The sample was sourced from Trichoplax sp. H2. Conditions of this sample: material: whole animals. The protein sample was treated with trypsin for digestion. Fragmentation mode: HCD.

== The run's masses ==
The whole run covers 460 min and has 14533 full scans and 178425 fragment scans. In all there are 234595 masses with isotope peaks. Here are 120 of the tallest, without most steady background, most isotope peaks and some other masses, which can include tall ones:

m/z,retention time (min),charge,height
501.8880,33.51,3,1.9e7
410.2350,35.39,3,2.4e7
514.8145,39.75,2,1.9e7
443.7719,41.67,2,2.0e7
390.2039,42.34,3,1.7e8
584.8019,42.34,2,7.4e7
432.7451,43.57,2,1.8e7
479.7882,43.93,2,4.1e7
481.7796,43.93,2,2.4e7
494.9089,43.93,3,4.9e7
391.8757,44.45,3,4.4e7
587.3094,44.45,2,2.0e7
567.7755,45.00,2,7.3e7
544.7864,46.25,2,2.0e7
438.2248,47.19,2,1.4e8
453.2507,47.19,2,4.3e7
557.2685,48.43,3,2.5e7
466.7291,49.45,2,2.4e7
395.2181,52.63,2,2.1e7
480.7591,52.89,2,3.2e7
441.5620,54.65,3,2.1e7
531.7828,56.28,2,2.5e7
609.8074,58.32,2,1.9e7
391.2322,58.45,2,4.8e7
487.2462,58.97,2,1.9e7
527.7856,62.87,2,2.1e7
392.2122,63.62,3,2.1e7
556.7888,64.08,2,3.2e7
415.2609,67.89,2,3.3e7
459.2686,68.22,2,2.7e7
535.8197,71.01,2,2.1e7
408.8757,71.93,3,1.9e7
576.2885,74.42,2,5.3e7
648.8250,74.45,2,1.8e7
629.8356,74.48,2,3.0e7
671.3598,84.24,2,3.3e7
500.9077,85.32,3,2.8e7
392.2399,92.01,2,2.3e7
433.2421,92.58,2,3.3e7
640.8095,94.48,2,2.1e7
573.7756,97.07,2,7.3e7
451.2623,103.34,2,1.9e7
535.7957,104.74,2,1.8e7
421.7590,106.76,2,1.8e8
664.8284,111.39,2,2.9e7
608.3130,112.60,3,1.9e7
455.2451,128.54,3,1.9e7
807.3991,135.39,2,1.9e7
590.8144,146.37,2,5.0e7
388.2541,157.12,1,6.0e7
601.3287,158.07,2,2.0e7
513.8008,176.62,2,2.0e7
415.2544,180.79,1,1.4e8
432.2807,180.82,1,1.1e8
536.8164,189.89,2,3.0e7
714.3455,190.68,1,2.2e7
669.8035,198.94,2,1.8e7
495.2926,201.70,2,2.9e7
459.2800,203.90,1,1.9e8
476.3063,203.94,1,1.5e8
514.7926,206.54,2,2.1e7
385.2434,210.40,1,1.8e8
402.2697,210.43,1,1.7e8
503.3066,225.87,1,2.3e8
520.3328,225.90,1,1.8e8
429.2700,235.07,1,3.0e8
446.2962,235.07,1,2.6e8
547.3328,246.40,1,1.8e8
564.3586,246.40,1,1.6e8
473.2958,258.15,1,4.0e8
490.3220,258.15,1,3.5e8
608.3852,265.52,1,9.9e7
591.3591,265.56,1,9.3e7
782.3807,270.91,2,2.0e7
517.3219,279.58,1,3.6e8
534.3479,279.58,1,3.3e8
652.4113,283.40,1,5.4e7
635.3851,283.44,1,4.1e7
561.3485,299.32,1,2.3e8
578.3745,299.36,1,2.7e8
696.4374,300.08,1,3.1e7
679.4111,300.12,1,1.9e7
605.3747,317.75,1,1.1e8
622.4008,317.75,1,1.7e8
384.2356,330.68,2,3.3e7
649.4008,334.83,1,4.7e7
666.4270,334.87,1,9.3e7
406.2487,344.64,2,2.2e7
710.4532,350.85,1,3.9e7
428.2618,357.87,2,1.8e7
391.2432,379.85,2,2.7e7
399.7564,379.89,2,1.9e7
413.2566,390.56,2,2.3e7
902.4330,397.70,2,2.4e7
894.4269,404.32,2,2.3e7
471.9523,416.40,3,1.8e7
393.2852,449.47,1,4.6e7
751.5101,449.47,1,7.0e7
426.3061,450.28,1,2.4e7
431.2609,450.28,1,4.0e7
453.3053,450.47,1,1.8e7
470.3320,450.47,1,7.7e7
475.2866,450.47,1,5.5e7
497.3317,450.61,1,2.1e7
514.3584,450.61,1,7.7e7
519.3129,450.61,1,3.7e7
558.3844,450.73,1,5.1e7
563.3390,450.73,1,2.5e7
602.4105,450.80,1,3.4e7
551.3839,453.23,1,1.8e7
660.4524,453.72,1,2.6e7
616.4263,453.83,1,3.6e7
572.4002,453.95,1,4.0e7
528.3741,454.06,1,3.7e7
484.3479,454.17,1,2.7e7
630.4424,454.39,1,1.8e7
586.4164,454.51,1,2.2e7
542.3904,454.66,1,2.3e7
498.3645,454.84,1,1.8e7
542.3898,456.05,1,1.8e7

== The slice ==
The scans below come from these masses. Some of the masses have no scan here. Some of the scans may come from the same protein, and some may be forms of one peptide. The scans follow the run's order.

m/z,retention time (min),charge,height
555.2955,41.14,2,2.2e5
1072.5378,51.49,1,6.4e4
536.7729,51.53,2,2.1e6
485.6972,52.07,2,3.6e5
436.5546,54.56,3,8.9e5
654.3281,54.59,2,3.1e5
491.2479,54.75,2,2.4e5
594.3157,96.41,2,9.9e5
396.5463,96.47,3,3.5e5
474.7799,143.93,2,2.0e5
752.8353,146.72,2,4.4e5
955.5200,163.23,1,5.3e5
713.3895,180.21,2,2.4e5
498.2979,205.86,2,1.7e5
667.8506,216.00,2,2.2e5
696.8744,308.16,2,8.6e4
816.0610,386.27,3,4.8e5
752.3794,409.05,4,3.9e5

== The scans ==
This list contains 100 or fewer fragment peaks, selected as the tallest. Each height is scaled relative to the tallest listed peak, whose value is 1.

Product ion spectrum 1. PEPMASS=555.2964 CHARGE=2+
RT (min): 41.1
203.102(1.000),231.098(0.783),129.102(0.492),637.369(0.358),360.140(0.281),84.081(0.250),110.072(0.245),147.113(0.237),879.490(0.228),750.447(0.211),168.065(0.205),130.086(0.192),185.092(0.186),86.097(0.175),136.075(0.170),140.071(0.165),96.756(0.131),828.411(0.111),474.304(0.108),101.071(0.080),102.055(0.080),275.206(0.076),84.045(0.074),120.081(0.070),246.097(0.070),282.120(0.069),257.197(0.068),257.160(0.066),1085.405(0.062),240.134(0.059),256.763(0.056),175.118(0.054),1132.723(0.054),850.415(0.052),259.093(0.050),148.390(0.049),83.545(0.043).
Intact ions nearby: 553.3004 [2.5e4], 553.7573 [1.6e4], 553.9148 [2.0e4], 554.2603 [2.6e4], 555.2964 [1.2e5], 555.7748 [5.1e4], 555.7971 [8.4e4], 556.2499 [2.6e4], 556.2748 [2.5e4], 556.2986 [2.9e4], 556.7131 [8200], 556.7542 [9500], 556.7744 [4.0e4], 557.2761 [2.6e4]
Top hit: TEELYAQKK
Conf.: confident
From: Epoxide hydrolase (TRIADDRAFT_63297, B3RXI2, Trichoplax adhaerens)
Matched peaks: 203.102 is a2; 231.098 is b2; 129.102 is y1-18; 637.369 is y5; 360.140 is b3; 84.081 is immonium K-17; 147.113 is y1; 879.490 is y7; 750.447 is y6; 130.086 is y1-17; 86.097 is immonium L/I; 136.075 is immonium Y; 474.304 is y4; 101.071 is immonium Q; 102.055 is immonium E; 275.206 is y2; 84.045 is immonium E-18; 257.197 is y2-18; 257.160 is QK internal; 259.093 is EE internal

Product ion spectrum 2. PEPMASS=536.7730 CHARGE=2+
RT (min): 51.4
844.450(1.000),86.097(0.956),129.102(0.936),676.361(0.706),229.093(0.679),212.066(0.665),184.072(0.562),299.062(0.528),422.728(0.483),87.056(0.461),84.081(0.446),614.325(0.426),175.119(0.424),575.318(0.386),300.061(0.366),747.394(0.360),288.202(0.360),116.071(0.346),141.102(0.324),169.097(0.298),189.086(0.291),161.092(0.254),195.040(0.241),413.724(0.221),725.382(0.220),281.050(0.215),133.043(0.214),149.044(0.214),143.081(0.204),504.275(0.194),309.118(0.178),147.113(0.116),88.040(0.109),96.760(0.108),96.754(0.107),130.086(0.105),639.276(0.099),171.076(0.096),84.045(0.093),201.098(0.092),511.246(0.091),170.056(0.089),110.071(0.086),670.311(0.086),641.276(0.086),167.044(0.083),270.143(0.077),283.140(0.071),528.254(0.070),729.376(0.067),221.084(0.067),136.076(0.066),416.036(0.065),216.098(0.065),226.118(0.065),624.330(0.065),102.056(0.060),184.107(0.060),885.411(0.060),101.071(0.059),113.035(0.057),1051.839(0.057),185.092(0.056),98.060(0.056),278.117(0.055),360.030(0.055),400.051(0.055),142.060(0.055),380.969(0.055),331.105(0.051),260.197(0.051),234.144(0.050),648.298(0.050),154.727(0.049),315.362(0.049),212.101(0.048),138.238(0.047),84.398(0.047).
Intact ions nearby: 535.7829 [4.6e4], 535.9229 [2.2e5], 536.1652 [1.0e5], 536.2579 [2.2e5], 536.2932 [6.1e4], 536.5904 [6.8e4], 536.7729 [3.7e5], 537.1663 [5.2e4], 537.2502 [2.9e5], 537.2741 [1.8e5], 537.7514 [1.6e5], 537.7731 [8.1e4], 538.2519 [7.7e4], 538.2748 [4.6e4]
Top hit: NNPATASEIR
Conf.: confident
From: Choline/carnitine acyltransferase domain-containing protein (TRIADDRAFT_50581, B3S2C0, Trichoplax adhaerens)
Matched peaks: 844.450 is y8; 86.097 is immonium L/I; 676.361 is y6; 229.093 is b2; 212.066 is b2-17; 422.728 is y8^2; 87.056 is a1; 175.119 is y1; 575.318 is y5; 747.394 is y7; 288.202 is y2; 141.102 is PA-28 internal; 169.097 is PA internal; 413.724 is y8-18^2; 504.275 is y4; 309.118 is b3-17; 639.276 is b7-17; 84.045 is immonium E-18; 201.098 is a2; 270.143 is PAT internal; 283.140 is NPA internal; 528.254 is p-17^2; 102.056 is immonium E; 184.107 is NP-28 internal; 212.101 is NP internal

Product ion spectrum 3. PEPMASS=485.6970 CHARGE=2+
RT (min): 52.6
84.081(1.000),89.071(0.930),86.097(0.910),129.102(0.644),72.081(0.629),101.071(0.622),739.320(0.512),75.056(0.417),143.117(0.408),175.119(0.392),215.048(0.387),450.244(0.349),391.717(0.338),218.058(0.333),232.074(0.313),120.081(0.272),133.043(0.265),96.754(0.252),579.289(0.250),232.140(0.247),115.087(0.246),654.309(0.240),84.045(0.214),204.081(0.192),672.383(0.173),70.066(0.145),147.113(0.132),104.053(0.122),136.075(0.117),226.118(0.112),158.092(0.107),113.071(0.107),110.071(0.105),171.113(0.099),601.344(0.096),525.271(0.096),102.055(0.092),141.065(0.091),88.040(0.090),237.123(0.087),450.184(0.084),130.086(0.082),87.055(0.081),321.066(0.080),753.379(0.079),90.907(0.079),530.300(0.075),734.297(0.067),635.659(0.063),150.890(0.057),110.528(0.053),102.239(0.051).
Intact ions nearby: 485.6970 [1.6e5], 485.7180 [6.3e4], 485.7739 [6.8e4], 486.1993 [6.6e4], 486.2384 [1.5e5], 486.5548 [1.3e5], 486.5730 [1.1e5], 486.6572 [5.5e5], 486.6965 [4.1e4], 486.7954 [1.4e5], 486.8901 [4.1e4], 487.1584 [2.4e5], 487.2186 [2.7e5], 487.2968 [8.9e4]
Top hit: AC[Carbamidomethyl]C[Carbamidomethyl]EAFGR
Conf.: confident
From: Choline/carnitine acyltransferase domain-containing protein (TRIADDRAFT_50581, B3S2C0, Trichoplax adhaerens)
Matched peaks: 739.320 is y6; 175.119 is y1; 450.244 is y4; 232.074 is b2; 120.081 is immonium F; 133.043 is immonium C(cam); 579.289 is y5; 232.140 is y2; 84.045 is immonium E-18; 204.081 is a2; 158.092 is y1-17; 102.055 is immonium E; 450.184 is y7^2

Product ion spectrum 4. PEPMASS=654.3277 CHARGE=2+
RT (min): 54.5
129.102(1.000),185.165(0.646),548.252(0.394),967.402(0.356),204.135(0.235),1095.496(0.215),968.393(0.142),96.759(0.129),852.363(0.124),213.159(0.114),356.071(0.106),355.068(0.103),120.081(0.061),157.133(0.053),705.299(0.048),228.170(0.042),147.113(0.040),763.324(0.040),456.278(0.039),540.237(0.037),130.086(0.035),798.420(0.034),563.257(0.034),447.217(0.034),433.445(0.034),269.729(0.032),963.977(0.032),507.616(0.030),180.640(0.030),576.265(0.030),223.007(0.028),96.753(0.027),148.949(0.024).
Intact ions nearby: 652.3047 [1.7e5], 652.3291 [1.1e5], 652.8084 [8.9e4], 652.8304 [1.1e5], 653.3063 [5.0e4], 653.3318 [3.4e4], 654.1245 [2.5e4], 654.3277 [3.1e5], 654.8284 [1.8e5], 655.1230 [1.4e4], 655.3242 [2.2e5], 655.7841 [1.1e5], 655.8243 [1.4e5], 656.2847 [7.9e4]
Top hit: IVKDFEENEGK
Conf.: confident
From: Choline/carnitine acyltransferase domain-containing protein (TRIADDRAFT_50581, B3S2C0, Trichoplax adhaerens)
Matched peaks: 129.102 is y1-18; 185.165 is a2; 548.252 is y9^2; 967.402 is y8; 204.135 is y2; 1095.496 is y9; 852.363 is y7; 213.159 is b2; 120.081 is immonium F; 705.299 is y6; 228.170 is VK internal; 147.113 is y1; 456.278 is b4; 130.086 is y1-17; 447.217 is y4; 576.265 is y5

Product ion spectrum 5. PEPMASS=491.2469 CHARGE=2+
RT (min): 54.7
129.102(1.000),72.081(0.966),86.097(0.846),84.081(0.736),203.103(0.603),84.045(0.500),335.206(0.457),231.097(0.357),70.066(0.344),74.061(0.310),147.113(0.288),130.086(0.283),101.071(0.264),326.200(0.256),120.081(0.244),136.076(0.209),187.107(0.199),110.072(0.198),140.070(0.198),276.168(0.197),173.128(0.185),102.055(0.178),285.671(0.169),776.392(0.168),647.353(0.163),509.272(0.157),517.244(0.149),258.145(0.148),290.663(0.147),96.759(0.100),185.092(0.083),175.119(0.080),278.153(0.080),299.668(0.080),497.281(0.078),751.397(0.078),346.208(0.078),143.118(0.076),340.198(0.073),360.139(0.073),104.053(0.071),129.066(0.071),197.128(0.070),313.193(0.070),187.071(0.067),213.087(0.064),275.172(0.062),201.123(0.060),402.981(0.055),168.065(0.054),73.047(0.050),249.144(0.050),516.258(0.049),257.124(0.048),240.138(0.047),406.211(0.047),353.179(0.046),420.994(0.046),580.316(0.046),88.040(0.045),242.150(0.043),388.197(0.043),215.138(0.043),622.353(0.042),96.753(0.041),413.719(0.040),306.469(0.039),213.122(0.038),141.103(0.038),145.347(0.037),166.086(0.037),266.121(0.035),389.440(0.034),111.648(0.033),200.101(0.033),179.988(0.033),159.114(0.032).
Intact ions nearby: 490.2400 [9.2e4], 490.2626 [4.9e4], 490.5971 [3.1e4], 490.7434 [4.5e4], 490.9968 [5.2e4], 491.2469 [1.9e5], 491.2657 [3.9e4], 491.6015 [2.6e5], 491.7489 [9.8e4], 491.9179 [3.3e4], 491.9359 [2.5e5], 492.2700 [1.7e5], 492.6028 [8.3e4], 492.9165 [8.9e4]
Against scan 1, this peptide measures about 128.10 Da lighter. The peaks in common include scan 1's b2, b3 and y1. Shifted by that mass: that scan's y4 to 346.208 (y3 here), y5 to 509.272 (y4 here), y6 to 622.353 (y5 here), y7 to 751.397 (y6 here).
Top hit: TEELYAQK
Conf.: confident
From: Epoxide hydrolase (TRIADDRAFT_63297, B3RXI2, Trichoplax adhaerens)
Matched peaks: 129.102 is y1-18; 86.097 is immonium L/I; 84.081 is immonium K-17; 203.103 is a2; 84.045 is immonium E-18; 231.097 is b2; 74.061 is a1; 147.113 is y1; 130.086 is y1-17; 101.071 is immonium Q; 136.076 is immonium Y; 102.055 is immonium E; 509.272 is y4; 258.145 is y2-17; 751.397 is y6; 346.208 is y3; 360.139 is b3; 213.087 is b2-18; 275.172 is y2; 622.353 is y5
Probably mixed in: RKPDTVEIQQMK/3 at m/z 491.60, with 278.153 is y2; 406.211 is y3; 497.281 is b4; 647.353 is y5; 776.392 is y6

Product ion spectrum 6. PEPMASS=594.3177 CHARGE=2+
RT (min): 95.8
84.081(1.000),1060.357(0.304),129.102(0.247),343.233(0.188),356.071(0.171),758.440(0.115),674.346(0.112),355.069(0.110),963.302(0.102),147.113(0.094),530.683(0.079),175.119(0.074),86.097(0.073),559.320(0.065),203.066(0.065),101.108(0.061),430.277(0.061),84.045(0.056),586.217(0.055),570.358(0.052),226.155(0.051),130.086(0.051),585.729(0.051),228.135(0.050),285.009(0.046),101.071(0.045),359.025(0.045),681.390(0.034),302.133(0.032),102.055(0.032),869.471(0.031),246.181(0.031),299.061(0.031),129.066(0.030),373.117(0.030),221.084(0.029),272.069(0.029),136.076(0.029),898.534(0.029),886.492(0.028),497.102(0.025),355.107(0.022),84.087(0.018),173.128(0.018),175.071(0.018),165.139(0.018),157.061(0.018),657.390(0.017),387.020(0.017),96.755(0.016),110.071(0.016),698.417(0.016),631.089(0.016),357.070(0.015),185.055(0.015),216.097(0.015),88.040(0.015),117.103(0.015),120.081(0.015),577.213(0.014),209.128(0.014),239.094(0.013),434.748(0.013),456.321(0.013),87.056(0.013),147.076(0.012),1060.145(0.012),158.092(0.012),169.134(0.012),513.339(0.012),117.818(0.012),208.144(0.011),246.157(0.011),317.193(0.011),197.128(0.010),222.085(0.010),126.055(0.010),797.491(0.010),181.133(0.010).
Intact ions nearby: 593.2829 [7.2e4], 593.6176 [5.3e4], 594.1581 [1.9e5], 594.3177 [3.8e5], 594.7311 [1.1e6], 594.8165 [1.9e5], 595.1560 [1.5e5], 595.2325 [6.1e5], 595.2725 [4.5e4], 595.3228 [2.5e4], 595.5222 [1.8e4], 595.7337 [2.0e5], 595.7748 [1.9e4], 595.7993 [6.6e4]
Top hit: SDVQTNSLPVK
Conf.: confident
From: Epoxide hydrolase (TRIADDRAFT_63297, B3RXI2, Trichoplax adhaerens)
Matched peaks: 84.081 is immonium K-17; 129.102 is y1-18; 343.233 is y3; 758.440 is y7; 147.113 is y1; 86.097 is immonium L/I; 203.066 is b2; 101.108 is immonium K; 84.045 is immonium Q-17; 130.086 is y1-17; 101.071 is immonium Q; 302.133 is b3; 869.471 is y8-17; 246.181 is y2; 886.492 is y8; 175.071 is a2; 657.390 is y6; 185.055 is b2-18; 88.040 is immonium D; 434.748 is y8-18^2; 456.321 is y4; 87.056 is immonium N

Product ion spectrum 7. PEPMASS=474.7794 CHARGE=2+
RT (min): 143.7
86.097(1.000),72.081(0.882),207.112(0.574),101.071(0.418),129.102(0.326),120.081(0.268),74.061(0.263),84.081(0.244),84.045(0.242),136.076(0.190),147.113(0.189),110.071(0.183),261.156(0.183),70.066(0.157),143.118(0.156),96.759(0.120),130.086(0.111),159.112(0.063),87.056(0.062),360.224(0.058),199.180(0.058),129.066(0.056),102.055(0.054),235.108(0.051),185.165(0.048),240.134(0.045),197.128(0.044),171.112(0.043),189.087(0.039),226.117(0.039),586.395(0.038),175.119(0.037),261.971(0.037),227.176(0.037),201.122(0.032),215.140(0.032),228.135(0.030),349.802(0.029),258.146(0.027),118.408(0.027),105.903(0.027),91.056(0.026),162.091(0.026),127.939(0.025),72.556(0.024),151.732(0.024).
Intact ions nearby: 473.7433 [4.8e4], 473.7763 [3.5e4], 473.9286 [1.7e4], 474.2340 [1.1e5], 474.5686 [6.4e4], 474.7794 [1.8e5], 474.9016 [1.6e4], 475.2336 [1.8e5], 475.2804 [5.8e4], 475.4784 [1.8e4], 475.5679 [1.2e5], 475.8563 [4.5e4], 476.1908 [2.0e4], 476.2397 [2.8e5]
Top hit: SFQIIVNK
Conf.: probable
From: Choline/carnitine acyltransferase domain-containing protein (TRIADDRAFT_50581, B3S2C0, Trichoplax adhaerens)
Matched peaks: 86.097 is immonium L/I; 72.081 is immonium V; 207.112 is a2; 101.071 is immonium Q; 129.102 is y1-18; 120.081 is immonium F; 84.081 is immonium K-17; 84.045 is immonium Q-17; 147.113 is y1; 261.156 is y2; 130.086 is y1-17; 87.056 is immonium N; 360.224 is y3; 199.180 is II-28 internal; 235.108 is b2; 586.395 is y5; 227.176 is II internal

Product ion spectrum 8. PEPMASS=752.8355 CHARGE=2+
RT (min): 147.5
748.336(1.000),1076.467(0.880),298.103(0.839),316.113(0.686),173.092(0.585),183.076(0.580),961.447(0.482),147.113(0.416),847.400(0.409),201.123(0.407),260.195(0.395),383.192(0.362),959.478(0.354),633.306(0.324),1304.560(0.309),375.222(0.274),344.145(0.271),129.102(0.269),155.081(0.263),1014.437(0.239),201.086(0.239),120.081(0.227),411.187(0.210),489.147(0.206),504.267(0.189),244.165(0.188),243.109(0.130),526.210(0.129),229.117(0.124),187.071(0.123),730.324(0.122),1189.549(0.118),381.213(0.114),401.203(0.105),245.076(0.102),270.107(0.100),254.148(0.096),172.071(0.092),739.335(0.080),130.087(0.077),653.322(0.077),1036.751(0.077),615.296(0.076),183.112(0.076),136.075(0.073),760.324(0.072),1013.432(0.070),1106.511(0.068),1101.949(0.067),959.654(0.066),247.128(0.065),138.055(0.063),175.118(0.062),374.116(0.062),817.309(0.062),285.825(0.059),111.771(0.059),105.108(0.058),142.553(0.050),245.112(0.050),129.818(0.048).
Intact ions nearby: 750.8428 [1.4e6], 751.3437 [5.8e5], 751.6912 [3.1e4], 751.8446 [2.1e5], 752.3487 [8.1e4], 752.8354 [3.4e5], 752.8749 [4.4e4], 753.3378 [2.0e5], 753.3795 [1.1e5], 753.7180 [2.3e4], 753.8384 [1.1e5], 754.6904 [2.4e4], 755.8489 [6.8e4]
Top hit: EADLDNVDEEDLK
Conf.: confident
From: Expressed protein (TRIADDRAFT_63962, B3RYK1, Trichoplax adhaerens)
Matched peaks: 748.336 is y6; 1076.467 is y9; 298.103 is b3-18; 316.113 is b3; 173.092 is a2; 183.076 is b2-18; 961.447 is y8; 147.113 is y1; 847.400 is y7; 201.123 is DL-28 internal; 260.195 is y2; 633.306 is y5; 1304.560 is y11; 375.222 is y3; 344.145 is DLD internal; 129.102 is y1-18; 201.086 is b2; 411.187 is b4-18; 489.147 is DEED internal; 504.267 is y4; 526.210 is b5-18; 229.117 is DL internal; 187.071 is AD internal; 730.324 is y6-18; 1189.549 is y10; 245.076 is DE internal; 739.335 is b7-18; 130.087 is y1-17; 615.296 is y5-18; 374.116 is DEE internal

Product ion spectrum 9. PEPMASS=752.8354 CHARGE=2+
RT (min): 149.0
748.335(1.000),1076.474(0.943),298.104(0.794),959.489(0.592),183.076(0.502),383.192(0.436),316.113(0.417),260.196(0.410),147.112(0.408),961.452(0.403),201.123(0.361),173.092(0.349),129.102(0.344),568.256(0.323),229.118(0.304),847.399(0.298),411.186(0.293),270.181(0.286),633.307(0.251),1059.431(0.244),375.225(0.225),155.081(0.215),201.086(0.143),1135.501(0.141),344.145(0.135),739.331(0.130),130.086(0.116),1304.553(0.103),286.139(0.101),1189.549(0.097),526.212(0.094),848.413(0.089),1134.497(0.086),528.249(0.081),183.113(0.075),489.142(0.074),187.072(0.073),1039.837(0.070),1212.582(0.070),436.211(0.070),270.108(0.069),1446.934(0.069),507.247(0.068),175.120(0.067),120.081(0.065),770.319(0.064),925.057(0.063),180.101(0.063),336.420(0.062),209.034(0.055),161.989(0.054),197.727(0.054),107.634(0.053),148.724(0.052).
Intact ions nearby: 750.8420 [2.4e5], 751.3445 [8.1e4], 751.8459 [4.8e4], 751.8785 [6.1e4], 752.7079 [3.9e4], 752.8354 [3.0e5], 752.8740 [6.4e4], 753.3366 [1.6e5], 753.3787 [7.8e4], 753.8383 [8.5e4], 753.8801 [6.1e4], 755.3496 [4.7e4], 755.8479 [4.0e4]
Same precursor as scan 8, but 2 min later. Recurring here: scan 8's y2, y3, y5, y6, y7, y8, y9 and y10.
Top hit: EADLDNVDEEDLK
Conf.: confident
From: Expressed protein (TRIADDRAFT_63962, B3RYK1, Trichoplax adhaerens)
Matched peaks: 748.335 is y6; 1076.474 is y9; 298.104 is b3-18; 183.076 is b2-18; 316.113 is b3; 260.196 is y2; 147.112 is y1; 961.452 is y8; 201.123 is DL-28 internal; 173.092 is a2; 129.102 is y1-18; 229.118 is DL internal; 847.399 is y7; 411.186 is b4-18; 633.307 is y5; 375.225 is y3; 201.086 is b2; 344.145 is DLD internal; 739.331 is b7-18; 130.086 is y1-17; 1189.549 is y10; 526.212 is b5-18; 489.142 is DEED internal; 187.072 is AD internal

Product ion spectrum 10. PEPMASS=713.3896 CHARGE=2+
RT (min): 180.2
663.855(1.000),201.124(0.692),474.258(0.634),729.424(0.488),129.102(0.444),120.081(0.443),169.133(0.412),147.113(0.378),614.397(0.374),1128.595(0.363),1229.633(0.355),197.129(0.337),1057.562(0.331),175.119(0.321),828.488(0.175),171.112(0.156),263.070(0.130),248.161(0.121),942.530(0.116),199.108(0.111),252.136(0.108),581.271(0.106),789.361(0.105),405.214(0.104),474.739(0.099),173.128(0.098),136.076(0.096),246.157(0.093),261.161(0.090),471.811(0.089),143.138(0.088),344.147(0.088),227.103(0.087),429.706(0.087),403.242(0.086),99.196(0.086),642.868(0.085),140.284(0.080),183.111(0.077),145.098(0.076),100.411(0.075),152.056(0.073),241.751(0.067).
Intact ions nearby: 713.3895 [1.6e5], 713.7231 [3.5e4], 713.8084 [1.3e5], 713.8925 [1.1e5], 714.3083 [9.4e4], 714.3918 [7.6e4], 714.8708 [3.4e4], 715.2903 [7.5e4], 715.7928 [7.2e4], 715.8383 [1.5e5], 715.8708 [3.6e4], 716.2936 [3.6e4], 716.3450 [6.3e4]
Top hit: VPTADNVDAAIIAR
Conf.: confident
From: AAA+ ATPase domain-containing protein (TRIADDRAFT_31113, B3S8H3, Trichoplax adhaerens)
Matched peaks: 663.855 is y13^2; 729.424 is y7; 169.133 is a2; 614.397 is y6; 1128.595 is y11; 1229.633 is y12; 197.129 is b2; 1057.562 is y10; 175.119 is y1; 828.488 is y8; 171.112 is PT-28 internal; 942.530 is y9; 199.108 is PT internal; 246.157 is y2

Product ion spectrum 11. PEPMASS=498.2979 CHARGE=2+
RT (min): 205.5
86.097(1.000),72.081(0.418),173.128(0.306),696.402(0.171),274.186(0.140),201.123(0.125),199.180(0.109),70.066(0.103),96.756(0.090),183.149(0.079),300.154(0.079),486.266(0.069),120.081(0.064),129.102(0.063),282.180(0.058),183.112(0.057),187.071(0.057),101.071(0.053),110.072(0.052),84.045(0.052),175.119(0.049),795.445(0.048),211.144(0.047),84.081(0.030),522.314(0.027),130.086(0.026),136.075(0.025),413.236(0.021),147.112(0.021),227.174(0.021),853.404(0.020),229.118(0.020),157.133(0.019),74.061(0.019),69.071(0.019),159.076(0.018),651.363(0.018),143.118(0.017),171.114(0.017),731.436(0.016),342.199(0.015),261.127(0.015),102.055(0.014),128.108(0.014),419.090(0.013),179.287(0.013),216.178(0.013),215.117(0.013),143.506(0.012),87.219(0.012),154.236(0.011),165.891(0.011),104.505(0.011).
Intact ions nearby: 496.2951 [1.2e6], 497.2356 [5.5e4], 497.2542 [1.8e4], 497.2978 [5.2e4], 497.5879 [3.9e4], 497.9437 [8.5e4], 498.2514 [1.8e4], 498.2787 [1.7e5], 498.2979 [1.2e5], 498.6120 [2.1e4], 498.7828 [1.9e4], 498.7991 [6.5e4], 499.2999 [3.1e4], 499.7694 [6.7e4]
Top hit: ISVPLPDVR
Conf.: confident
From: AAA+ ATPase domain-containing protein (TRIADDRAFT_31113, B3S8H3, Trichoplax adhaerens)
Matched peaks: 86.097 is immonium L/I; 72.081 is immonium V; 173.128 is a2; 696.402 is y6; 274.186 is y2; 201.123 is b2; 70.066 is immonium P; 183.149 is PL-28 internal; 486.266 is y4; 282.180 is b3-18; 183.112 is b2-18; 175.119 is y1; 211.144 is PL internal

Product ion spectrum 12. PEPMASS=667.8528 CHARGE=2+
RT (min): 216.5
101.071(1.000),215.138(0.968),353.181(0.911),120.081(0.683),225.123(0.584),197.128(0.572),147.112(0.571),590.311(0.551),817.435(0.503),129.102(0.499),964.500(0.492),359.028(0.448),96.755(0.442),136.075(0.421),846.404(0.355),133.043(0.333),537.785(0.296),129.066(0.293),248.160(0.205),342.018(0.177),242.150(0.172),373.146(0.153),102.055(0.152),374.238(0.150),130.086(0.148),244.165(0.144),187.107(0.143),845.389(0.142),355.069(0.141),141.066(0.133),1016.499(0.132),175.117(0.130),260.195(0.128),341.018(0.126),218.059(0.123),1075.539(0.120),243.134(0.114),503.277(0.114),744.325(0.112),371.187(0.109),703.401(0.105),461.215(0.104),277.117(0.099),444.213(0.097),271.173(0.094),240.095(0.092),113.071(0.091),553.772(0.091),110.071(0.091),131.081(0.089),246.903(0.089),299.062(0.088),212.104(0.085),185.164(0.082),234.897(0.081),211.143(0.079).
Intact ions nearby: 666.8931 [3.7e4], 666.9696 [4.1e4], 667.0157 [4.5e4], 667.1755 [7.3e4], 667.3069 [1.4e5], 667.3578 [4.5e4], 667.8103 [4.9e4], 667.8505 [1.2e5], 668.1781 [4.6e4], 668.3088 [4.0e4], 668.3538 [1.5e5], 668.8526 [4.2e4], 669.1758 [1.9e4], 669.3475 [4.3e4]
Top hit: ELQFNLSENLK
Conf.: confident
From: Choline/carnitine acyltransferase domain-containing protein (TRIADDRAFT_50581, B3S2C0, Trichoplax adhaerens)
Matched peaks: 101.071 is immonium Q; 215.138 is a2; 353.181 is b3-18; 120.081 is immonium F; 225.123 is b2-18; 147.112 is y1; 590.311 is y5; 817.435 is y7; 129.102 is y1-18; 964.500 is y8; 537.785 is y9-18^2; 242.150 is LQ internal; 102.055 is a1; 374.238 is y3; 130.086 is y1-17; 260.195 is y2; 1075.539 is y9-17; 243.134 is b2; 503.277 is y4; 371.187 is b3; 703.401 is y6

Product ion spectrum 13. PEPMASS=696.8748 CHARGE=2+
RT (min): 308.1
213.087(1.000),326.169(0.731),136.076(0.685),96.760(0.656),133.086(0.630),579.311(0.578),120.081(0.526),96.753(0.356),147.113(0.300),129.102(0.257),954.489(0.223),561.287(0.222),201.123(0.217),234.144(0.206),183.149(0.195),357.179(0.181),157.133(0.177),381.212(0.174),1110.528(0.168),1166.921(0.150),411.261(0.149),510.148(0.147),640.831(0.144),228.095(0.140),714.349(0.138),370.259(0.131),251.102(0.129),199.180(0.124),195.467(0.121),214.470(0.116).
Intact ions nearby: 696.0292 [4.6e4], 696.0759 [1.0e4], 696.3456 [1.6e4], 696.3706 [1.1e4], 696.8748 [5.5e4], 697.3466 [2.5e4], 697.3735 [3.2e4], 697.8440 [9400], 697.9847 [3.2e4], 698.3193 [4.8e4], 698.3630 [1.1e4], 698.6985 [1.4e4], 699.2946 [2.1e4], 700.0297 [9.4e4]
Top hit: LPDIFLDPTFSK
Conf.: confident
From: Choline/carnitine acyltransferase domain-containing protein (TRIADDRAFT_50581, B3S2C0, Trichoplax adhaerens)
Matched peaks: 326.169 is b3; 579.311 is y5; 120.081 is immonium F; 147.113 is y1; 129.102 is y1-18; 954.489 is y8; 234.144 is y2; 183.149 is a2; 381.212 is y3

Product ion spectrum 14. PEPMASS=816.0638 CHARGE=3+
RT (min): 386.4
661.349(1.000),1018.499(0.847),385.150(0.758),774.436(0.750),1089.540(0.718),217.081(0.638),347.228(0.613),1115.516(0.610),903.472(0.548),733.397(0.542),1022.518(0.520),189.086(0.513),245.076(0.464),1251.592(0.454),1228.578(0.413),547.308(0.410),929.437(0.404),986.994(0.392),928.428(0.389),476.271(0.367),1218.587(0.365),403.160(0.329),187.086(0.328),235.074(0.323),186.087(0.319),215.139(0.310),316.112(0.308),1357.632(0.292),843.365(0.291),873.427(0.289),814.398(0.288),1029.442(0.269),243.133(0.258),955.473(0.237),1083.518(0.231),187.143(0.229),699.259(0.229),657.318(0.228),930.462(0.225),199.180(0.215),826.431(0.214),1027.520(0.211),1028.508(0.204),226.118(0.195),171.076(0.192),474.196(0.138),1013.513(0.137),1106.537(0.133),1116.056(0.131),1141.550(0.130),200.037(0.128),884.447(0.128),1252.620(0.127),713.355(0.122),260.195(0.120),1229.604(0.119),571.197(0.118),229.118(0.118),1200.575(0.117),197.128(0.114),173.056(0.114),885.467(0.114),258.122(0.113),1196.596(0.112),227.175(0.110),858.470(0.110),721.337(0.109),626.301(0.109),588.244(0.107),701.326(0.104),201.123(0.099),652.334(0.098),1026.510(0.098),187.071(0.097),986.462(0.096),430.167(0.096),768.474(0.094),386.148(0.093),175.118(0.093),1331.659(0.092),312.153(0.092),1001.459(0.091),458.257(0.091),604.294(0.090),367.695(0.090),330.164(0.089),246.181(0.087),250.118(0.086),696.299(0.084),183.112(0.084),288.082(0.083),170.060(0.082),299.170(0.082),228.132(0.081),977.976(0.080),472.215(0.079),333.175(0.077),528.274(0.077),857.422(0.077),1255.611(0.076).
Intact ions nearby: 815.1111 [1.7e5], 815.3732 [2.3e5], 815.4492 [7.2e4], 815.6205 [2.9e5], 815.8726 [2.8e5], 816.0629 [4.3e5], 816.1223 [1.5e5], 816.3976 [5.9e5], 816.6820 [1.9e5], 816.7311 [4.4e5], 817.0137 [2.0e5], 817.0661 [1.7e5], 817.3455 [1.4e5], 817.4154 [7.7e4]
Top hit: DTWANLREELEADELNAESLK
Conf.: confident
From: Choline/carnitine acyltransferase domain-containing protein (TRIADDRAFT_50581, B3S2C0, Trichoplax adhaerens)
Matched peaks: 661.349 is y6; 1018.499 is y9; 385.150 is b3-18; 774.436 is y7; 1089.540 is y10; 217.081 is b2; 347.228 is y3; 1115.516 is b9; 903.472 is y8; 1022.518 is y18^2; 189.086 is a2; 245.076 is DE internal; 1228.578 is b10; 547.308 is y5; 986.994 is y17^2; 476.271 is y4; 1218.587 is y11; 403.160 is b3; 186.087 is AN internal; 215.139 is EL-28 internal; 316.112 is EAD internal; 1357.632 is b11; 873.427 is y15^2; 243.133 is EL internal; 474.196 is b4; 1013.513 is y18-18^2; 1106.537 is y19-18^2; 260.195 is y2; 1200.575 is y11-18; 885.467 is y8-18; 258.122 is WA internal; 588.244 is b5; 701.326 is b6; 201.123 is SL internal; 187.071 is AD internal; 986.462 is b8; 1331.659 is y12; 312.153 is ESL-18 internal; 458.257 is y4-18; 330.164 is ESL internal; 183.112 is SL-18 internal; 299.170 is ANL internal; 228.132 is NL internal; 977.976 is y17-18^2; 528.274 is LREE internal; 857.422 is b7

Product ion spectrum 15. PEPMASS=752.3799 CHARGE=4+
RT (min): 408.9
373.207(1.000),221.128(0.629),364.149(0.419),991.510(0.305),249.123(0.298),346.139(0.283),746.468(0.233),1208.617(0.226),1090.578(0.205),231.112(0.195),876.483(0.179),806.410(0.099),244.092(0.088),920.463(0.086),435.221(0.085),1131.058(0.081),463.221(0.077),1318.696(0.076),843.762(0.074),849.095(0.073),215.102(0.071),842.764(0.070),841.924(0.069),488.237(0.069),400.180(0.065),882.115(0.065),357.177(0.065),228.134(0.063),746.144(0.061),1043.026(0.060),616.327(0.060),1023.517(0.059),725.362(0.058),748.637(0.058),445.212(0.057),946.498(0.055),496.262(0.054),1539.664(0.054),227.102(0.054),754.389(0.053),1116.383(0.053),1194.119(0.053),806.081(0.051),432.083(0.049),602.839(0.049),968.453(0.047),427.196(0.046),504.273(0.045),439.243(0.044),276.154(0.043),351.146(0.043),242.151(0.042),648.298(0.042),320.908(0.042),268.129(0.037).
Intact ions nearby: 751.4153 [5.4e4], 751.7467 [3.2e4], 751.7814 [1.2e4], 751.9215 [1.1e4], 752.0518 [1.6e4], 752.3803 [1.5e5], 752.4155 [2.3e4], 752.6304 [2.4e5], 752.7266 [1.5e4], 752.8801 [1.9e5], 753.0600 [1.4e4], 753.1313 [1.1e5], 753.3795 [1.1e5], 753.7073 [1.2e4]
Top hit: FTDVQGVDEAKQELQDIVDFLKDPEK
Conf.: confident
From: AAA+ ATPase domain-containing protein (TRIADDRAFT_31113, B3S8H3, Trichoplax adhaerens)
Matched peaks: 373.207 is y3; 221.128 is a2; 364.149 is b3; 991.510 is y8; 249.123 is b2; 346.139 is b3-18; 1208.617 is y21^2; 1090.578 is y9; 231.112 is b2-18; 876.483 is y7; 806.410 is y21^3 isotope; 244.092 is QD internal; 435.221 is a4; 463.221 is b4; 1318.696 is y11; 215.102 is DV internal; 488.237 is y4; 400.180 is DVQG internal; 357.177 is LQD internal; 228.134 is VQ internal; 616.327 is y5; 445.212 is b4-18; 496.262 is y8^2; 227.102 is PE internal; 806.081 is y21^3; 276.154 is y2; 242.151 is LQ internal; 648.298 is b6

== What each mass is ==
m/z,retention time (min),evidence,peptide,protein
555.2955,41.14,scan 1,TEELYAQKK,Epoxide hydrolase (B3RXI2)
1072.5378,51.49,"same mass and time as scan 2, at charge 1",NNPATASEIR,Choline/carnitine acyltransferase domain-containing protein (B3S2C0)
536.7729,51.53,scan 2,NNPATASEIR,Choline/carnitine acyltransferase domain-containing protein (B3S2C0)
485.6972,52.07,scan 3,AC[Carbamidomethyl]C[Carbamidomethyl]EAFGR,Choline/carnitine acyltransferase domain-containing protein (B3S2C0)
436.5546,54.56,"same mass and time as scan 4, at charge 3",IVKDFEENEGK,Choline/carnitine acyltransferase domain-containing protein (B3S2C0)
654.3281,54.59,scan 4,IVKDFEENEGK,Choline/carnitine acyltransferase domain-containing protein (B3S2C0)
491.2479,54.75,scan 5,TEELYAQK,Epoxide hydrolase (B3RXI2)
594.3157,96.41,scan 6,SDVQTNSLPVK,Epoxide hydrolase (B3RXI2)
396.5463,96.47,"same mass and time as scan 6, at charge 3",SDVQTNSLPVK,Epoxide hydrolase (B3RXI2)
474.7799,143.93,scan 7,SFQIIVNK,Choline/carnitine acyltransferase domain-containing protein (B3S2C0)
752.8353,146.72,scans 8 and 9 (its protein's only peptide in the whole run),EADLDNVDEEDLK,Expressed protein (B3RYK1) (rests on one peptide)
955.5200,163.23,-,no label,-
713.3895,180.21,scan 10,VPTADNVDAAIIAR,AAA+ ATPase domain-containing protein (B3S8H3)
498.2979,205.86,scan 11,ISVPLPDVR,AAA+ ATPase domain-containing protein (B3S8H3)
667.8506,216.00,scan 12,ELQFNLSENLK,Choline/carnitine acyltransferase domain-containing protein (B3S2C0)
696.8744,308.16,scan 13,LPDIFLDPTFSK,Choline/carnitine acyltransferase domain-containing protein (B3S2C0)
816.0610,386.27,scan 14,DTWANLREELEADELNAESLK,Choline/carnitine acyltransferase domain-containing protein (B3S2C0)
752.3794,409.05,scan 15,FTDVQGVDEAKQELQDIVDFLKDPEK,AAA+ ATPase domain-containing protein (B3S8H3)

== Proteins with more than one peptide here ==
- Scans 1, 5 and 6: 3 peptides of Epoxide hydrolase (TRIADDRAFT_63297, B3RXI2, Trichoplax adhaerens). These scans cover residues 116-126 and 423-431 of its 441 residues.
- Scans 2, 3, 4, 7, 12, 13 and 14: 7 peptides of Choline/carnitine acyltransferase domain-containing protein (TRIADDRAFT_50581, B3S2C0, Trichoplax adhaerens). These scans cover residues 41-51, 187-207, 246-253, 304-314, 394-411 and 438-449 of its 498 residues.
- Scans 10, 11 and 15: 3 peptides of AAA+ ATPase domain-containing protein (TRIADDRAFT_31113, B3S8H3, Trichoplax adhaerens). These scans cover residues 72-97, 236-244 and 257-270 of its 506 residues.